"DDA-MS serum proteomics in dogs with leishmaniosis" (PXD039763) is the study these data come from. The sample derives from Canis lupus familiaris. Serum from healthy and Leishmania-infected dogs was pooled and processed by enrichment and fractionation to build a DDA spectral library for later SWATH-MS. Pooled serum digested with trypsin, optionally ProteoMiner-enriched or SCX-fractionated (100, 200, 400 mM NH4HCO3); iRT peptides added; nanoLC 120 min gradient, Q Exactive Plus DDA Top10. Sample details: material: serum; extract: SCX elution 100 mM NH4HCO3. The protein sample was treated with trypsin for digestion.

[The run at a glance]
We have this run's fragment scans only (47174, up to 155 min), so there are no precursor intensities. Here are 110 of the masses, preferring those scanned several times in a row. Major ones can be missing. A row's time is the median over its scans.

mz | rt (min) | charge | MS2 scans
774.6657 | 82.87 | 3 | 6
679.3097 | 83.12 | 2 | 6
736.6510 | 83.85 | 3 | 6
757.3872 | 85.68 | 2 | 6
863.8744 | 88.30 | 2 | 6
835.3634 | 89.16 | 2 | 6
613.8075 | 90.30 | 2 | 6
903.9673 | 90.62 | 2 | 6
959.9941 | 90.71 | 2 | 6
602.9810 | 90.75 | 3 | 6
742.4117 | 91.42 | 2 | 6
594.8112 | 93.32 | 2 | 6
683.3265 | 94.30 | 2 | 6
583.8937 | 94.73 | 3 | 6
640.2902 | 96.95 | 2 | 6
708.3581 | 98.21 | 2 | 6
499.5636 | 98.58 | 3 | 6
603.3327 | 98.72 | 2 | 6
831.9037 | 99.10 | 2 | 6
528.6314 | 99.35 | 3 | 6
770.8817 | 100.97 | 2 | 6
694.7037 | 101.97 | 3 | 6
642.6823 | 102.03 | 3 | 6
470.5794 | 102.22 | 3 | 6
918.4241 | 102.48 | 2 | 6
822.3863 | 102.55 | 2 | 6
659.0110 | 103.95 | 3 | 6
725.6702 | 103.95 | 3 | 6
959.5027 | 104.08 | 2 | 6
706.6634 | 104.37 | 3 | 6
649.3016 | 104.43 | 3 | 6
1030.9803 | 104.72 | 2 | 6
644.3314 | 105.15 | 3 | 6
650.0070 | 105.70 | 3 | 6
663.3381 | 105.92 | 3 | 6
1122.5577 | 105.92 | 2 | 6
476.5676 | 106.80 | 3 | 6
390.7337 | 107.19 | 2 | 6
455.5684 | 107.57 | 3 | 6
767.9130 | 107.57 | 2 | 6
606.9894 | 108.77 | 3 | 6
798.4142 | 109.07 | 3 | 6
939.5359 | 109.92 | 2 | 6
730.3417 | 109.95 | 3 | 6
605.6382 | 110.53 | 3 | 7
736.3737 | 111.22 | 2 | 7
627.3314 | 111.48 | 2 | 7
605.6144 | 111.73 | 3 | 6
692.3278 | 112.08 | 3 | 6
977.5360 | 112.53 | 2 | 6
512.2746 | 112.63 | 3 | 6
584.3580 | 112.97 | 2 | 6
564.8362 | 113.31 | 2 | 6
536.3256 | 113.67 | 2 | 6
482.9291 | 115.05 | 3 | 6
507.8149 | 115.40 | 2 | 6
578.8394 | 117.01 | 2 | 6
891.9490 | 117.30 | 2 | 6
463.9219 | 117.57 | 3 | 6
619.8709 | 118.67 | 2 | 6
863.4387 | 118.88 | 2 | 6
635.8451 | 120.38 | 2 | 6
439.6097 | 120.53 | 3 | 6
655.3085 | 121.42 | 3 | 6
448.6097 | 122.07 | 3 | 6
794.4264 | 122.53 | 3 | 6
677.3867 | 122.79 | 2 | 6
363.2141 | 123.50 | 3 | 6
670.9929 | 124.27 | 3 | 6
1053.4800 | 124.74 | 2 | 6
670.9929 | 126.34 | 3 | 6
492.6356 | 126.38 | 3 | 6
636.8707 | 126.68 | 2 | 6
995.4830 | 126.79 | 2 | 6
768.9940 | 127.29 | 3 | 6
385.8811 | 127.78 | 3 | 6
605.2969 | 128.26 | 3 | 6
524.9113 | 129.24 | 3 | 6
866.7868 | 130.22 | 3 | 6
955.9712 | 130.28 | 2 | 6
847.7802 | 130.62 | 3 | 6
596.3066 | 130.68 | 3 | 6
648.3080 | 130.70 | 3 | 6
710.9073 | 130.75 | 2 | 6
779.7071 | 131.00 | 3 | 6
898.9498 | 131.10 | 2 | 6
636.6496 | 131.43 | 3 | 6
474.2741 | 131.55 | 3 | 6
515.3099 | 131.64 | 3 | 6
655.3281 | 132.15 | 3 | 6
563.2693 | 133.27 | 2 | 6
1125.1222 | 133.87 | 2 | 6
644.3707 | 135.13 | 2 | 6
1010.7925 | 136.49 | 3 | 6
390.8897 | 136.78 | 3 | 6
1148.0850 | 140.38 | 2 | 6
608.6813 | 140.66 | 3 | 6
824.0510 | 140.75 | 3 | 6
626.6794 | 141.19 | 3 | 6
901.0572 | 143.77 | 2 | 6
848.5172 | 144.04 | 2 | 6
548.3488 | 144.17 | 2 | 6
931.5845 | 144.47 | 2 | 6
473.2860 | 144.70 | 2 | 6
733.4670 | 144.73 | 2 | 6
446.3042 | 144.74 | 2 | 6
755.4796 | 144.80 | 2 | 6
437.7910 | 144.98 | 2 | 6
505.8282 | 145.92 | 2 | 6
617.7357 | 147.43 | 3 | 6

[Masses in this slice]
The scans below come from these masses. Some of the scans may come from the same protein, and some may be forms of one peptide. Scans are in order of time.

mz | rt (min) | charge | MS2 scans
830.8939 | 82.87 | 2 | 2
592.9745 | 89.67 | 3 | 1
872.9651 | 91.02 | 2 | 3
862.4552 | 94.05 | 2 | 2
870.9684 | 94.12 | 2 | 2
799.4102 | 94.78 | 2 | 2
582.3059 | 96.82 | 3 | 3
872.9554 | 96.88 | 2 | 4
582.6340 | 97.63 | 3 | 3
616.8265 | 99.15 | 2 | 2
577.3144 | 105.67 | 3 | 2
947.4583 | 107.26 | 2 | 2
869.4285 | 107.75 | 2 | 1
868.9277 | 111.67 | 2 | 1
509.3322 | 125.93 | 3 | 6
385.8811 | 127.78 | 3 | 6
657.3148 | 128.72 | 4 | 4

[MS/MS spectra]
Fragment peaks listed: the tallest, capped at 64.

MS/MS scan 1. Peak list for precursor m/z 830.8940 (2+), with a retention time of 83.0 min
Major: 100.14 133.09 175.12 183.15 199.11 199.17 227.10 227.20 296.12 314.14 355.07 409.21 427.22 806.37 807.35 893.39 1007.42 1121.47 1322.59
Matched peaks:
175.12,y1
806.37,y6
893.39,y7
1007.42,y8
1121.47,y9
427.22,b4
409.21,b4-H2O
183.15,a2
199.11,int PT
227.10,int PE
296.12,int PES-H2O
314.14,int PES
Top hit: IPESLNNSPTC(cam)C(cam)LR
Confidence: 90%
Source protein: C-C motif chemokine (CCL16, A0A8I3N166)

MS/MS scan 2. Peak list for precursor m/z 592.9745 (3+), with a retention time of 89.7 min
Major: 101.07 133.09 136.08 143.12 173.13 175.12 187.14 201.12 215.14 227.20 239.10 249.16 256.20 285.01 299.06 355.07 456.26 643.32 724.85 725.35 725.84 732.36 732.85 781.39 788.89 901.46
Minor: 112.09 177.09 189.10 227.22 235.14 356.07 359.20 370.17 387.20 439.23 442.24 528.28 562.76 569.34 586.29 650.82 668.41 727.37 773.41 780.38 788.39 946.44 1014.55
Matched peaks:
175.12,y1
387.20,y3
727.37,y7
442.24,y8 2+
586.29,y11 2+
643.32,y12 2+
724.85,y13 2+
781.39,y14 2+
215.14,b2
370.17,y3-NH3
187.14,a2
112.09,immonium R-NH3
136.08,immonium Y
725.35,y13 2+ 13C
Top hit: TIIYNSSNRPSGVPDR with an M+1 precursor
Confidence: 99%
Source protein: a variant or close relative of Ig-like domain-containing protein (A0A8I3S747)

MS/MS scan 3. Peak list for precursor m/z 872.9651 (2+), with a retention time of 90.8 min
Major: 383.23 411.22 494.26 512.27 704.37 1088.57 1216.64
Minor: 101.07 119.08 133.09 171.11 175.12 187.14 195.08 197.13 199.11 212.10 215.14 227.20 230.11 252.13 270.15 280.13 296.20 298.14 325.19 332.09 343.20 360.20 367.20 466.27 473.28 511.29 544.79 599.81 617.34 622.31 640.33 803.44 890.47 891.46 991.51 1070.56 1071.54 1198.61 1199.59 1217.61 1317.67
Matched peaks:
175.12,y1
360.20,y3
473.28,y4
617.34,y6
704.37,y7
803.44,y8
890.47,y9
991.51,y10
1088.57,y11
544.79,y11 2+
1216.64,y12
1317.67,y13
1070.56,y11-H2O
1071.54,y11-NH3
1198.61,y12-H2O
1199.59,y12-NH3
599.81,y12-H2O 2+
298.14,b3-NH3
411.22,b4-NH3
511.29,b5-H2O
512.27,b5-NH3
640.33,b6-NH3
101.07,a1
171.11,int LG
187.14,int LT-CO
197.13,int LT-H2O
199.11,int PT
212.10,int TQ-H2O
215.14,int LT
230.11,int TQ
325.19,int LTQ-H2O
343.20,int LTQ
Top hit: QSVLTQPTSVSGSLGQR
Confidence: 99%
Source protein: Ig-like domain-containing protein (A0A8C0P0P9)

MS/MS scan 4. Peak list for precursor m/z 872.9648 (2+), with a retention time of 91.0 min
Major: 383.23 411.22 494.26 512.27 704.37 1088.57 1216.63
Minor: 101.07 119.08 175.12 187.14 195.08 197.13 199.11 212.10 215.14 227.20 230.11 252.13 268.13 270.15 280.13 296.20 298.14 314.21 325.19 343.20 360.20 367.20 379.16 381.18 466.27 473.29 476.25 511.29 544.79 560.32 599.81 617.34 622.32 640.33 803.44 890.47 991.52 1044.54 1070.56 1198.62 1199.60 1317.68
The same precursor as scan 3 and at about the same time. The peaks in common include that scan's y7, y8, y9, y10, y11, y11 2+, y12 and y13.
Matched peaks:
175.12,y1
360.20,y3
473.29,y4
560.32,y5
617.34,y6
704.37,y7
803.44,y8
890.47,y9
991.52,y10
1088.57,y11
544.79,y11 2+
1216.63,y12
1317.68,y13
1070.56,y11-H2O
1198.62,y12-H2O
1199.60,y12-NH3
599.81,y12-H2O 2+
298.14,b3-NH3
411.22,b4-NH3
511.29,b5-H2O
512.27,b5-NH3
640.33,b6-NH3
101.07,a1
187.14,int LT-CO
197.13,int LT-H2O
199.11,int PT
212.10,int TQ-H2O
215.14,int LT
230.11,int TQ
296.20,int VLT-H2O
314.21,int VLT
Top hit: QSVLTQPTSVSGSLGQR
Confidence: 99%
Source protein: Ig-like domain-containing protein (A0A8C0P0P9)

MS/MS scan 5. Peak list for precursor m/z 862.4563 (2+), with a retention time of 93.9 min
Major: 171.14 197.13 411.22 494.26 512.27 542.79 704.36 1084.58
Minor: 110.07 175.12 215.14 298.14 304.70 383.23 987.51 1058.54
Matched peaks:
175.12,y1
704.36,y7
987.51,y10
494.26,y10 2+
1084.58,y11
542.79,y11 2+
298.14,b3
411.22,b4
512.27,b5
383.23,a4
197.13,int LT-H2O
215.14,int LT
Top hit: (pyro)-QSVLTQPPSVSGSLGQR
Confidence: 90%
Source protein: Ig-like domain-containing protein (A0A8I3S747)

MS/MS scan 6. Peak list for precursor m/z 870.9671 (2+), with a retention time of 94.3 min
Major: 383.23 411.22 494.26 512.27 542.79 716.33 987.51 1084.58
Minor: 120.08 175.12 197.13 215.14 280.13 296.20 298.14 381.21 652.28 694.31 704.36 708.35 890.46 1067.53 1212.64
Relative to scan 5, the neutral mass is about 17.02 Da heavier. The peaks in common include scan 5's y1, y7, y10, y10 2+, y11 and y11 2+.
Matched peaks:
175.12,y1
704.36,y7
890.46,y9
987.51,y10
494.26,y10 2+
1084.58,y11
542.79,y11 2+
1212.64,y12
298.14,b3-NH3
411.22,b4-NH3
512.27,b5-NH3
197.13,int LT-H2O
215.14,int LT
381.21,int PPSV
Top hit: QSVLTQPPSVSGSLGQR
Confidence: 90%
Source protein: Ig-like domain-containing protein (A0A8I3S747)

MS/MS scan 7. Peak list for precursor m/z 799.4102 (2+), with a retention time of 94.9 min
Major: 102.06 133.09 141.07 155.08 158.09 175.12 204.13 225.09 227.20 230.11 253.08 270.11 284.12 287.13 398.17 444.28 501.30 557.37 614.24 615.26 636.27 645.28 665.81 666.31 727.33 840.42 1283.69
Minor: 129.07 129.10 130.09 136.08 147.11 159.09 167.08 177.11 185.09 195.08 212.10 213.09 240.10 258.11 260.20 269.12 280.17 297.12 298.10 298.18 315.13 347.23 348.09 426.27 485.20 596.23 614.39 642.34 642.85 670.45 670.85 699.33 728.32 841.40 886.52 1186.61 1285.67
Matched peaks:
147.11,y1
260.20,y2
347.23,y3
444.28,y4
557.37,y5
670.45,y6
886.52,y8
1283.69,y12
642.34,y12 2+
315.13,b2
129.10,y1-H2O
130.09,y1-NH3
426.27,y4-H2O
297.12,b2-H2O
298.10,b2-NH3
287.13,a2
280.17,int LPS-H2O
284.12,int PGE
298.18,int LPS
398.17,int PGEN
485.20,int PGENS
614.24,int PGENSE
102.06,immonium E
642.85,y12 2+ 13C
Top hit: QE(cam)PGENSEILPSLK
Confidence: 40%
Not ruled out: (cam)-QEPGENSEILPSLK, 35%
The doubt is over which residue is modified.
Source protein: Glutathione peroxidase (GPX3, A0A8C0RBQ1), if the peptide is right

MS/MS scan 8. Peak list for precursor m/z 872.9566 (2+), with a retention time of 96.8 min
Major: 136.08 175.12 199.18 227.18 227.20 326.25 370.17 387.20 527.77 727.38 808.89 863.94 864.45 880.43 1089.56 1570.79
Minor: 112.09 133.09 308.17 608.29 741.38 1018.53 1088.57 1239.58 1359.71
Matched peaks:
175.12,y1
387.20,y3
727.38,y7
527.77,y10 2+
227.18,b2
326.25,b3
1018.53,b9
1570.79,b15
370.17,y3-NH3
1239.58,y12-NH3
199.18,a2
863.94,precursor-H2O 2+
864.45,precursor-NH3 2+
112.09,immonium R-NH3
136.08,immonium Y
Top hit: LLVYSDGNRPSGVPDR
Confidence: 90%
Source protein: a variant or close relative of Ig-like domain-containing protein (A0A8C0P0P9)

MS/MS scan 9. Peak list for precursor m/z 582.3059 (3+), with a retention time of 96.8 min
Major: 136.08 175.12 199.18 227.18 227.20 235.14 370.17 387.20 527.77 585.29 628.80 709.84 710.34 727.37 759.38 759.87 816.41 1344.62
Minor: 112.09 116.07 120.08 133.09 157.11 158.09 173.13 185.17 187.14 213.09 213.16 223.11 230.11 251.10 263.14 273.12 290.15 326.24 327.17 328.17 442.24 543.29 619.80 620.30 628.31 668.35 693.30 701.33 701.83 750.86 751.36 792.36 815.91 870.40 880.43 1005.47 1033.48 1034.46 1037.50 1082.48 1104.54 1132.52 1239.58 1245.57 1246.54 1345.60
The same neutral mass as scan 8, at another charge and at about the same time. Recurring here: scan 8's b2, b3, y1, y3, y7 and y10 2+.
Matched peaks:
175.12,y1
290.15,y2
387.20,y3
543.29,y5
727.37,y7
442.24,y8 2+
527.77,y10 2+
585.29,y11 2+
628.80,y12 2+
710.34,y13 2+
759.87,y14 2+
816.41,y15 2+
227.18,b2
326.24,b3
157.11,y1-H2O
158.09,y1-NH3
273.12,y2-NH3
370.17,y3-NH3
263.14,y5-H2O 2+
1239.58,y12-NH3
619.80,y12-H2O 2+
620.30,y12-NH3 2+
701.33,y13-H2O 2+
701.83,y13-NH3 2+
750.86,y14-H2O 2+
751.36,y14-NH3 2+
199.18,a2
185.17,int LV-CO
213.09,int PD
213.16,int LV
223.11,int YS-CO
251.10,int YS
328.17,int GNR
112.09,immonium R-NH3
136.08,immonium Y
Top hit: LLVYSDGNRPSGVPDR
Confidence: 99%
Source protein: a variant or close relative of Ig-like domain-containing protein (A0A8C0P0P9)

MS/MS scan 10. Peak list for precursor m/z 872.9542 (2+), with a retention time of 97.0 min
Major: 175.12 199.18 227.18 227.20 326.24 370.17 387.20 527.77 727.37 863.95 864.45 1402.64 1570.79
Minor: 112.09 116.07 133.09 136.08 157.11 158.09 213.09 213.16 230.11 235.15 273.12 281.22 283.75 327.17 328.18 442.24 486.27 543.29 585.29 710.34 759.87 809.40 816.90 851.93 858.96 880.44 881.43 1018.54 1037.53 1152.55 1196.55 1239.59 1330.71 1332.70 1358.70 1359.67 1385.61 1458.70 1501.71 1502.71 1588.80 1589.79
Same neutral mass as scan 9, at another charge and at about the same time. Shared peaks include that scan's y3, y5, y7, y8 2+, y10 2+, y11 2+, y13 2+ and y14 2+.
Matched peaks:
175.12,y1
387.20,y3
486.27,y4
543.29,y5
727.37,y7
442.24,y8 2+
527.77,y10 2+
585.29,y11 2+
710.34,y13 2+
759.87,y14 2+
227.18,b2
326.24,b3
1018.54,b9
1358.70,b13
1570.79,b15
157.11,y1-H2O
158.09,y1-NH3
273.12,y2-NH3
370.17,y3-NH3
1037.53,y10-NH3
1152.55,y11-NH3
1239.59,y12-NH3
1402.64,y13-NH3
1501.71,y14-NH3
199.18,a2
1330.71,a13
863.95,precursor-H2O 2+
864.45,precursor-NH3 2+
213.09,int PD
213.16,int LV
328.18,int GNR
112.09,immonium R-NH3
136.08,immonium Y
1502.71,y14-NH3 13C
Top hit: LLVYSDGNRPSGVPDR
Confidence: 99%
Source protein: a variant or close relative of Ig-like domain-containing protein (A0A8C0P0P9)

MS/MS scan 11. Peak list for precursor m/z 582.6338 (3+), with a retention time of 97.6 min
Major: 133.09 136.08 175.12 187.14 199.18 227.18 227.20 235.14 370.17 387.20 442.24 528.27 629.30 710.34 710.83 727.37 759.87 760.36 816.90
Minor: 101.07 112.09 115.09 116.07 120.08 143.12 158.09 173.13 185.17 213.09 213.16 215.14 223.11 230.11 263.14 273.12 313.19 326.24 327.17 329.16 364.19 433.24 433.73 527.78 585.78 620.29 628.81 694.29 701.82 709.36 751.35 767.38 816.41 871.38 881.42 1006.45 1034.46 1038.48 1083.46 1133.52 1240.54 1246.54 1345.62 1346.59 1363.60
Matched peaks:
175.12,y1
387.20,y3
727.37,y7
364.19,y7 2+
442.24,y8 2+
528.27,y10 2+
585.78,y11 2+
629.30,y12 2+
710.83,y13 2+
760.36,y14 2+
816.90,y15 2+
227.18,b2
326.24,b3
158.09,y1-NH3
273.12,y2-NH3
370.17,y3-NH3
709.36,y7-H2O
433.24,y8-H2O 2+
433.73,y8-NH3 2+
620.29,y12-H2O 2+
701.82,y13-H2O 2+
751.35,y14-H2O 2+
199.18,a2
185.17,int LV-CO
213.09,int PD
213.16,int LV
235.14,int VY-CO
263.14,int VY
329.16,int GDR
112.09,immonium R-NH3
136.08,immonium Y
Top hit: LLVYSDGDRPSGVPDR
Confidence: 99%
Source protein: Ig-like domain-containing protein (A0A8C0P0P9)

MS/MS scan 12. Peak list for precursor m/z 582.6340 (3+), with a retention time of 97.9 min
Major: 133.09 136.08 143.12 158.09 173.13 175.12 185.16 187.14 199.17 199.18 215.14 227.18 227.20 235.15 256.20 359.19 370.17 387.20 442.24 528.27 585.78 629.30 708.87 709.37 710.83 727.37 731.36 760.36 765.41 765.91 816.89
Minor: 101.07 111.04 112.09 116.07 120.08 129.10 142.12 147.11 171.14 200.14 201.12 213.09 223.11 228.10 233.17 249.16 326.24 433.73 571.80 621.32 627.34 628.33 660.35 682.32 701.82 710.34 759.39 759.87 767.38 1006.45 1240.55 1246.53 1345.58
The same precursor as scan 11 and at about the same time. Recurring here: scan 11's y3, y7, y8 2+, y10 2+, y11 2+, y12 2+, y13 2+ and y14 2+.
Matched peaks:
175.12,y1
387.20,y3
727.37,y7
442.24,y8 2+
528.27,y10 2+
585.78,y11 2+
629.30,y12 2+
710.83,y13 2+
760.36,y14 2+
227.18,b2
326.24,b3
158.09,y1-NH3
370.17,y3-NH3
709.37,y7-H2O
433.73,y8-NH3 2+
1240.55,y12-NH3
701.82,y13-H2O 2+
199.18,a2
213.09,int PD
112.09,immonium R-NH3
136.08,immonium Y
Top hit: LLVYSDGDRPSGVPDR
Confidence: 99%
Source protein: Ig-like domain-containing protein (A0A8C0P0P9)

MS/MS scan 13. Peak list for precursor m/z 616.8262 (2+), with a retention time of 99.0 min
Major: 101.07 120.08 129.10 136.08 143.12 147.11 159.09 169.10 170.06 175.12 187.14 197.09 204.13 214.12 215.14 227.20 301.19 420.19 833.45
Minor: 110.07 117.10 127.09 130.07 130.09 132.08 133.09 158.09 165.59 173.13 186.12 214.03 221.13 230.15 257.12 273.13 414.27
Matched peaks:
147.11,y1
204.13,y2
301.19,y3
414.27,y4
833.45,y7
214.12,b2
129.10,y1-H2O
130.09,y1-NH3
197.09,b2-NH3
186.12,a2
257.12,int QQ
420.19,int YQQ
101.07,immonium Q
136.08,immonium Y
159.09,immonium W
Top hit: VNWYQQLPGK
Confidence: 99%
Source protein: Ig-like domain-containing protein (A0A8C0NYX6)

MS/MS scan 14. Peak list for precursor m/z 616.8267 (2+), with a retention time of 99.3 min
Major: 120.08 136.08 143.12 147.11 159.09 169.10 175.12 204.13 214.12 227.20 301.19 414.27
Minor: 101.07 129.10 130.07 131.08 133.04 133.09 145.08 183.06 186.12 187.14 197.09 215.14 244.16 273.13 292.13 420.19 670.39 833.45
The same precursor as scan 13 and at about the same time. The peaks in common include scan 13's b2, y1, y2, y3, y4 and y7.
Matched peaks:
147.11,y1
204.13,y2
301.19,y3
414.27,y4
670.39,y6
833.45,y7
214.12,b2
129.10,y1-H2O
197.09,b2-NH3
186.12,a2
292.13,int YQ
420.19,int YQQ
101.07,immonium Q
136.08,immonium Y
159.09,immonium W
Top hit: VNWYQQLPGK
Confidence: 99%
Source protein: Ig-like domain-containing protein (A0A8C0NYX6)

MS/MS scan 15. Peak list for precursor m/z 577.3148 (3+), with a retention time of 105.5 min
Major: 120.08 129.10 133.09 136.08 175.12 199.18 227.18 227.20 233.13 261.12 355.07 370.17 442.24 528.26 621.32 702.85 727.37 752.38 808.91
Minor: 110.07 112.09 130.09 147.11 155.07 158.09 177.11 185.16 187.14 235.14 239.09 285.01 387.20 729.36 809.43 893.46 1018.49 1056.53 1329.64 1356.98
Matched peaks:
175.12,y1
387.20,y3
727.37,y7
442.24,y8 2+
528.26,y10 2+
621.32,y12 2+
702.85,y13 2+
752.38,y14 2+
227.18,b2
158.09,y1-NH3
370.17,y3-NH3
199.18,a2
112.09,immonium R-NH3
136.08,immonium Y
Top hit: LLVYSVGDRPSGVPDR
Confidence: 99%
Source protein: a variant or close relative of Ig-like domain-containing protein (A0A8C0P0P9)

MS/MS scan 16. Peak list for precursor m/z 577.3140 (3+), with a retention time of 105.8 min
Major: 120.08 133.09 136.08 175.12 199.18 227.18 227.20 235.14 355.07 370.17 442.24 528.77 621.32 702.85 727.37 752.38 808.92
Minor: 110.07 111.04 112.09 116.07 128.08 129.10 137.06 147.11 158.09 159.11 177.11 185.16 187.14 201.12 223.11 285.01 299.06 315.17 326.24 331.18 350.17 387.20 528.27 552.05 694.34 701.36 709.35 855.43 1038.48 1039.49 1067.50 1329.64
The same precursor as scan 15 and at about the same time. Recurring here: scan 15's y1, y3, y7, y8 2+, y10 2+, y12 2+, y13 2+ and y14 2+.
Matched peaks:
175.12,y1
387.20,y3
727.37,y7
442.24,y8 2+
528.27,y10 2+
621.32,y12 2+
702.85,y13 2+
752.38,y14 2+
808.92,y15 2+
227.18,b2
326.24,b3
158.09,y1-NH3
137.06,y2-NH3 2+
370.17,y3-NH3
199.18,a2
350.17,int VYS
112.09,immonium R-NH3
136.08,immonium Y
Top hit: LLVYSVGDRPSGVPDR
Confidence: 99%
Source protein: a variant or close relative of Ig-like domain-containing protein (A0A8C0P0P9)

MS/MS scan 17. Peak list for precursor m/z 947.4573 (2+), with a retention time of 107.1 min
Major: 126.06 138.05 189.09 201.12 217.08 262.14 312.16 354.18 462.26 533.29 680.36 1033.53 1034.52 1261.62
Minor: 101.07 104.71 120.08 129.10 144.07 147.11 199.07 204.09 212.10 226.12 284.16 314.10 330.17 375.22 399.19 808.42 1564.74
Matched peaks:
147.11,y1
262.14,y2
375.22,y3
462.26,y4
533.29,y5
680.36,y6
808.42,y7
1033.53,y9
1261.62,y11
1564.74,y14
217.08,b2
330.17,b3
129.10,y1-H2O
199.07,b2-H2O
312.16,b3-H2O
399.19,b4-H2O
189.09,a2
201.12,int IS
226.12,int PQ
354.18,int PQQ
101.07,immonium Q
120.08,immonium F
Top hit: DTISSEDLPQQFASLDK
Confidence: 99%
Source protein: Vitamin K-dependent protein S (A0A8C0NJL7)

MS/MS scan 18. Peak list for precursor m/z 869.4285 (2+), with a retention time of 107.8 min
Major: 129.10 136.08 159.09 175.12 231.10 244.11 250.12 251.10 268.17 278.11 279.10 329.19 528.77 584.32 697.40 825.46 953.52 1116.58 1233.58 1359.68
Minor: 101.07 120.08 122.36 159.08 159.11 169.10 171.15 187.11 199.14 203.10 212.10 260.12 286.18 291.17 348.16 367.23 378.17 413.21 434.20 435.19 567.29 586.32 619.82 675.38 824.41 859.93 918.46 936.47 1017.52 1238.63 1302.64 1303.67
Matched peaks:
175.12,y1
329.19,y3
584.32,y6
697.40,y7
825.46,y8
953.52,y9
1116.58,y10
435.19,b4
413.21,y4-NH3
567.29,y6-NH3
859.93,precursor-H2O 2+
268.17,int LPG
378.17,int YVD
101.07,immonium Q
136.08,immonium Y
159.09,immonium W
Top hit: GYVDWYQQLPGTGPR with an M+1 precursor
Confidence: 99%
Source protein: Ig-like domain-containing protein (A0A8I3S747)

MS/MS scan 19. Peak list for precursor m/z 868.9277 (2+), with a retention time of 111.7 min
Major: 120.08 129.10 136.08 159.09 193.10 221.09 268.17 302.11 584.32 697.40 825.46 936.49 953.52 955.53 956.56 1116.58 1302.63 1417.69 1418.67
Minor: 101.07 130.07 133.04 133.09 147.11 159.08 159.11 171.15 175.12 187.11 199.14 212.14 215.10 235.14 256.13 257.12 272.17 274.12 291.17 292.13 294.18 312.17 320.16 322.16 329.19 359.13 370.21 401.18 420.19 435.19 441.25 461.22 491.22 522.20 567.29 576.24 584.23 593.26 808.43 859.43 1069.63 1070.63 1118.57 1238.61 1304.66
Matched peaks:
175.12,y1
272.17,y2
329.19,y3
584.32,y6
697.40,y7
825.46,y8
953.52,y9
1116.58,y10
1417.69,y12
221.09,b2
320.16,b3
435.19,b4
312.17,y3-NH3
567.29,y6-NH3
808.43,y8-NH3
936.49,y9-NH3
193.10,a2
187.11,int VD-CO
215.10,int VD
256.13,int PGT
257.12,int QQ
268.17,int LPG
274.12,int DW-CO
292.13,int YQ
302.11,int DW
370.21,int QQL
401.18,int VDW
420.19,int YQQ
101.07,immonium Q
136.08,immonium Y
159.09,immonium W
Top hit: GYVDWYQQLPGTGPR
Confidence: 99%
Source protein: Ig-like domain-containing protein (A0A8I3S747)

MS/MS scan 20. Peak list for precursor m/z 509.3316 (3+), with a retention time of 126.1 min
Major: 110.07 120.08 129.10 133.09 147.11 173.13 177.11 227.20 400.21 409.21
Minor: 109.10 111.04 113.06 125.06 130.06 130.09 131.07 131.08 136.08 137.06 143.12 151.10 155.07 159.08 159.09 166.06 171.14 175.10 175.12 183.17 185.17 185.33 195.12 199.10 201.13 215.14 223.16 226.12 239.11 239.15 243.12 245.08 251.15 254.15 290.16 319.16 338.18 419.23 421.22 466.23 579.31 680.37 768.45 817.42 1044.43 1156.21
Matched peaks: nothing assigned
Top hit: unidentified

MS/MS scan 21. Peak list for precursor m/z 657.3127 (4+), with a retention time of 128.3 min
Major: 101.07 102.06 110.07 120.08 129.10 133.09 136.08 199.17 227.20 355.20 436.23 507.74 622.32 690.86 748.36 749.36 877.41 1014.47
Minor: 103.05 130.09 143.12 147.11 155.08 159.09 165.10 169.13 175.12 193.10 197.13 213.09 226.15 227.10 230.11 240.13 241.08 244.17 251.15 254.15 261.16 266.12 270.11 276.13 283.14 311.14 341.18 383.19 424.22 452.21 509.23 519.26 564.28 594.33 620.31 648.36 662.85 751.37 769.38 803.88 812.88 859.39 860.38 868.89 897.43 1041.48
Matched peaks: nothing assigned
Top hit: none found

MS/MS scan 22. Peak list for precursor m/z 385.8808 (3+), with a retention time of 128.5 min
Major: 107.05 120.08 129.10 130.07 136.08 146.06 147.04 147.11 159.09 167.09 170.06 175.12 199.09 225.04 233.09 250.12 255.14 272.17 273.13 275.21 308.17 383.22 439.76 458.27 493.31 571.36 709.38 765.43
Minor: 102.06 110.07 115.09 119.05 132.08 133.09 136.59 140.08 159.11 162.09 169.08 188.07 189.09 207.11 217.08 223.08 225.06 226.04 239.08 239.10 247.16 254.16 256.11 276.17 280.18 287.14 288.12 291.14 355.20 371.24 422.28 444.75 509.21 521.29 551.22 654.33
Matched peaks:
175.12,y1
272.17,y2
136.59,y2 2+
371.24,y3
458.27,y4
521.29,y10 2+
254.16,y2-H2O
255.14,y2-NH3
102.06,immonium E
Top hit: GGAGLGERSVPR
Confidence: 35%
Source protein: Lysosomal Pro-X carboxypeptidase (A0A8C0YV45), if the peptide is right

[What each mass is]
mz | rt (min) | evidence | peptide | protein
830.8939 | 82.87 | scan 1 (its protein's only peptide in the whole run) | IPESLNNSPTC(cam)C(cam)LR | CCL16 (rests on one peptide)
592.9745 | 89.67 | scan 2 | TIIYNSSNRPSGVPDR with an M+1 precursor | a variant or close relative of Ig-like domain-containing protein (A0A8I3S747)
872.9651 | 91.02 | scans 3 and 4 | QSVLTQPTSVSGSLGQR | Ig-like domain-containing protein (A0A8C0P0P9)
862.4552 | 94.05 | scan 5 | (pyro)-QSVLTQPPSVSGSLGQR | Ig-like domain-containing protein (A0A8I3S747)
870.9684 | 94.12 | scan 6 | QSVLTQPPSVSGSLGQR | Ig-like domain-containing protein (A0A8I3S747)
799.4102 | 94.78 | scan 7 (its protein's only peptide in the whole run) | QE(cam)PGENSEILPSLK (only a guess) | GPX3, if the peptide is right (rests on one peptide)
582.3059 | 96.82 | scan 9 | LLVYSDGNRPSGVPDR | a variant or close relative of Ig-like domain-containing protein (A0A8C0P0P9)
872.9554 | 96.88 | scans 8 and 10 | LLVYSDGNRPSGVPDR | a variant or close relative of Ig-like domain-containing protein (A0A8C0P0P9)
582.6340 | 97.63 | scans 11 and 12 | LLVYSDGDRPSGVPDR | Ig-like domain-containing protein (A0A8C0P0P9)
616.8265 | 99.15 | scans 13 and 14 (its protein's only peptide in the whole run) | VNWYQQLPGK | Ig-like domain-containing protein (A0A8C0NYX6) (rests on one peptide)
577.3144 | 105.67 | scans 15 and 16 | LLVYSVGDRPSGVPDR | a variant or close relative of Ig-like domain-containing protein (A0A8C0P0P9)
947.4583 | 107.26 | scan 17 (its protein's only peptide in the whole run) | DTISSEDLPQQFASLDK | Vitamin K-dependent protein S (A0A8C0NJL7) (rests on one peptide)
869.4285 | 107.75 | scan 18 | GYVDWYQQLPGTGPR with an M+1 precursor | Ig-like domain-containing protein (A0A8I3S747)
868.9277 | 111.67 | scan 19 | GYVDWYQQLPGTGPR | Ig-like domain-containing protein (A0A8I3S747)
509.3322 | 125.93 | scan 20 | unassigned | -
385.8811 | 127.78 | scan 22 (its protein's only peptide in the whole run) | GGAGLGERSVPR (only a guess) | Lysosomal Pro-X carboxypeptidase (A0A8C0YV45), if the peptide is right (rests on one peptide)
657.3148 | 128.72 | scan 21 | unassigned | -

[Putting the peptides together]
- Scans 2, 5, 6, 18 and 19: 3 peptides of Ig-like domain-containing protein (A0A8I3S747) or of its close relatives.
- Scans 3, 4, 8, 9, 10, 11, 12, 15 and 16: 4 peptides of Ig-like domain-containing protein (A0A8C0P0P9) or of its close relatives.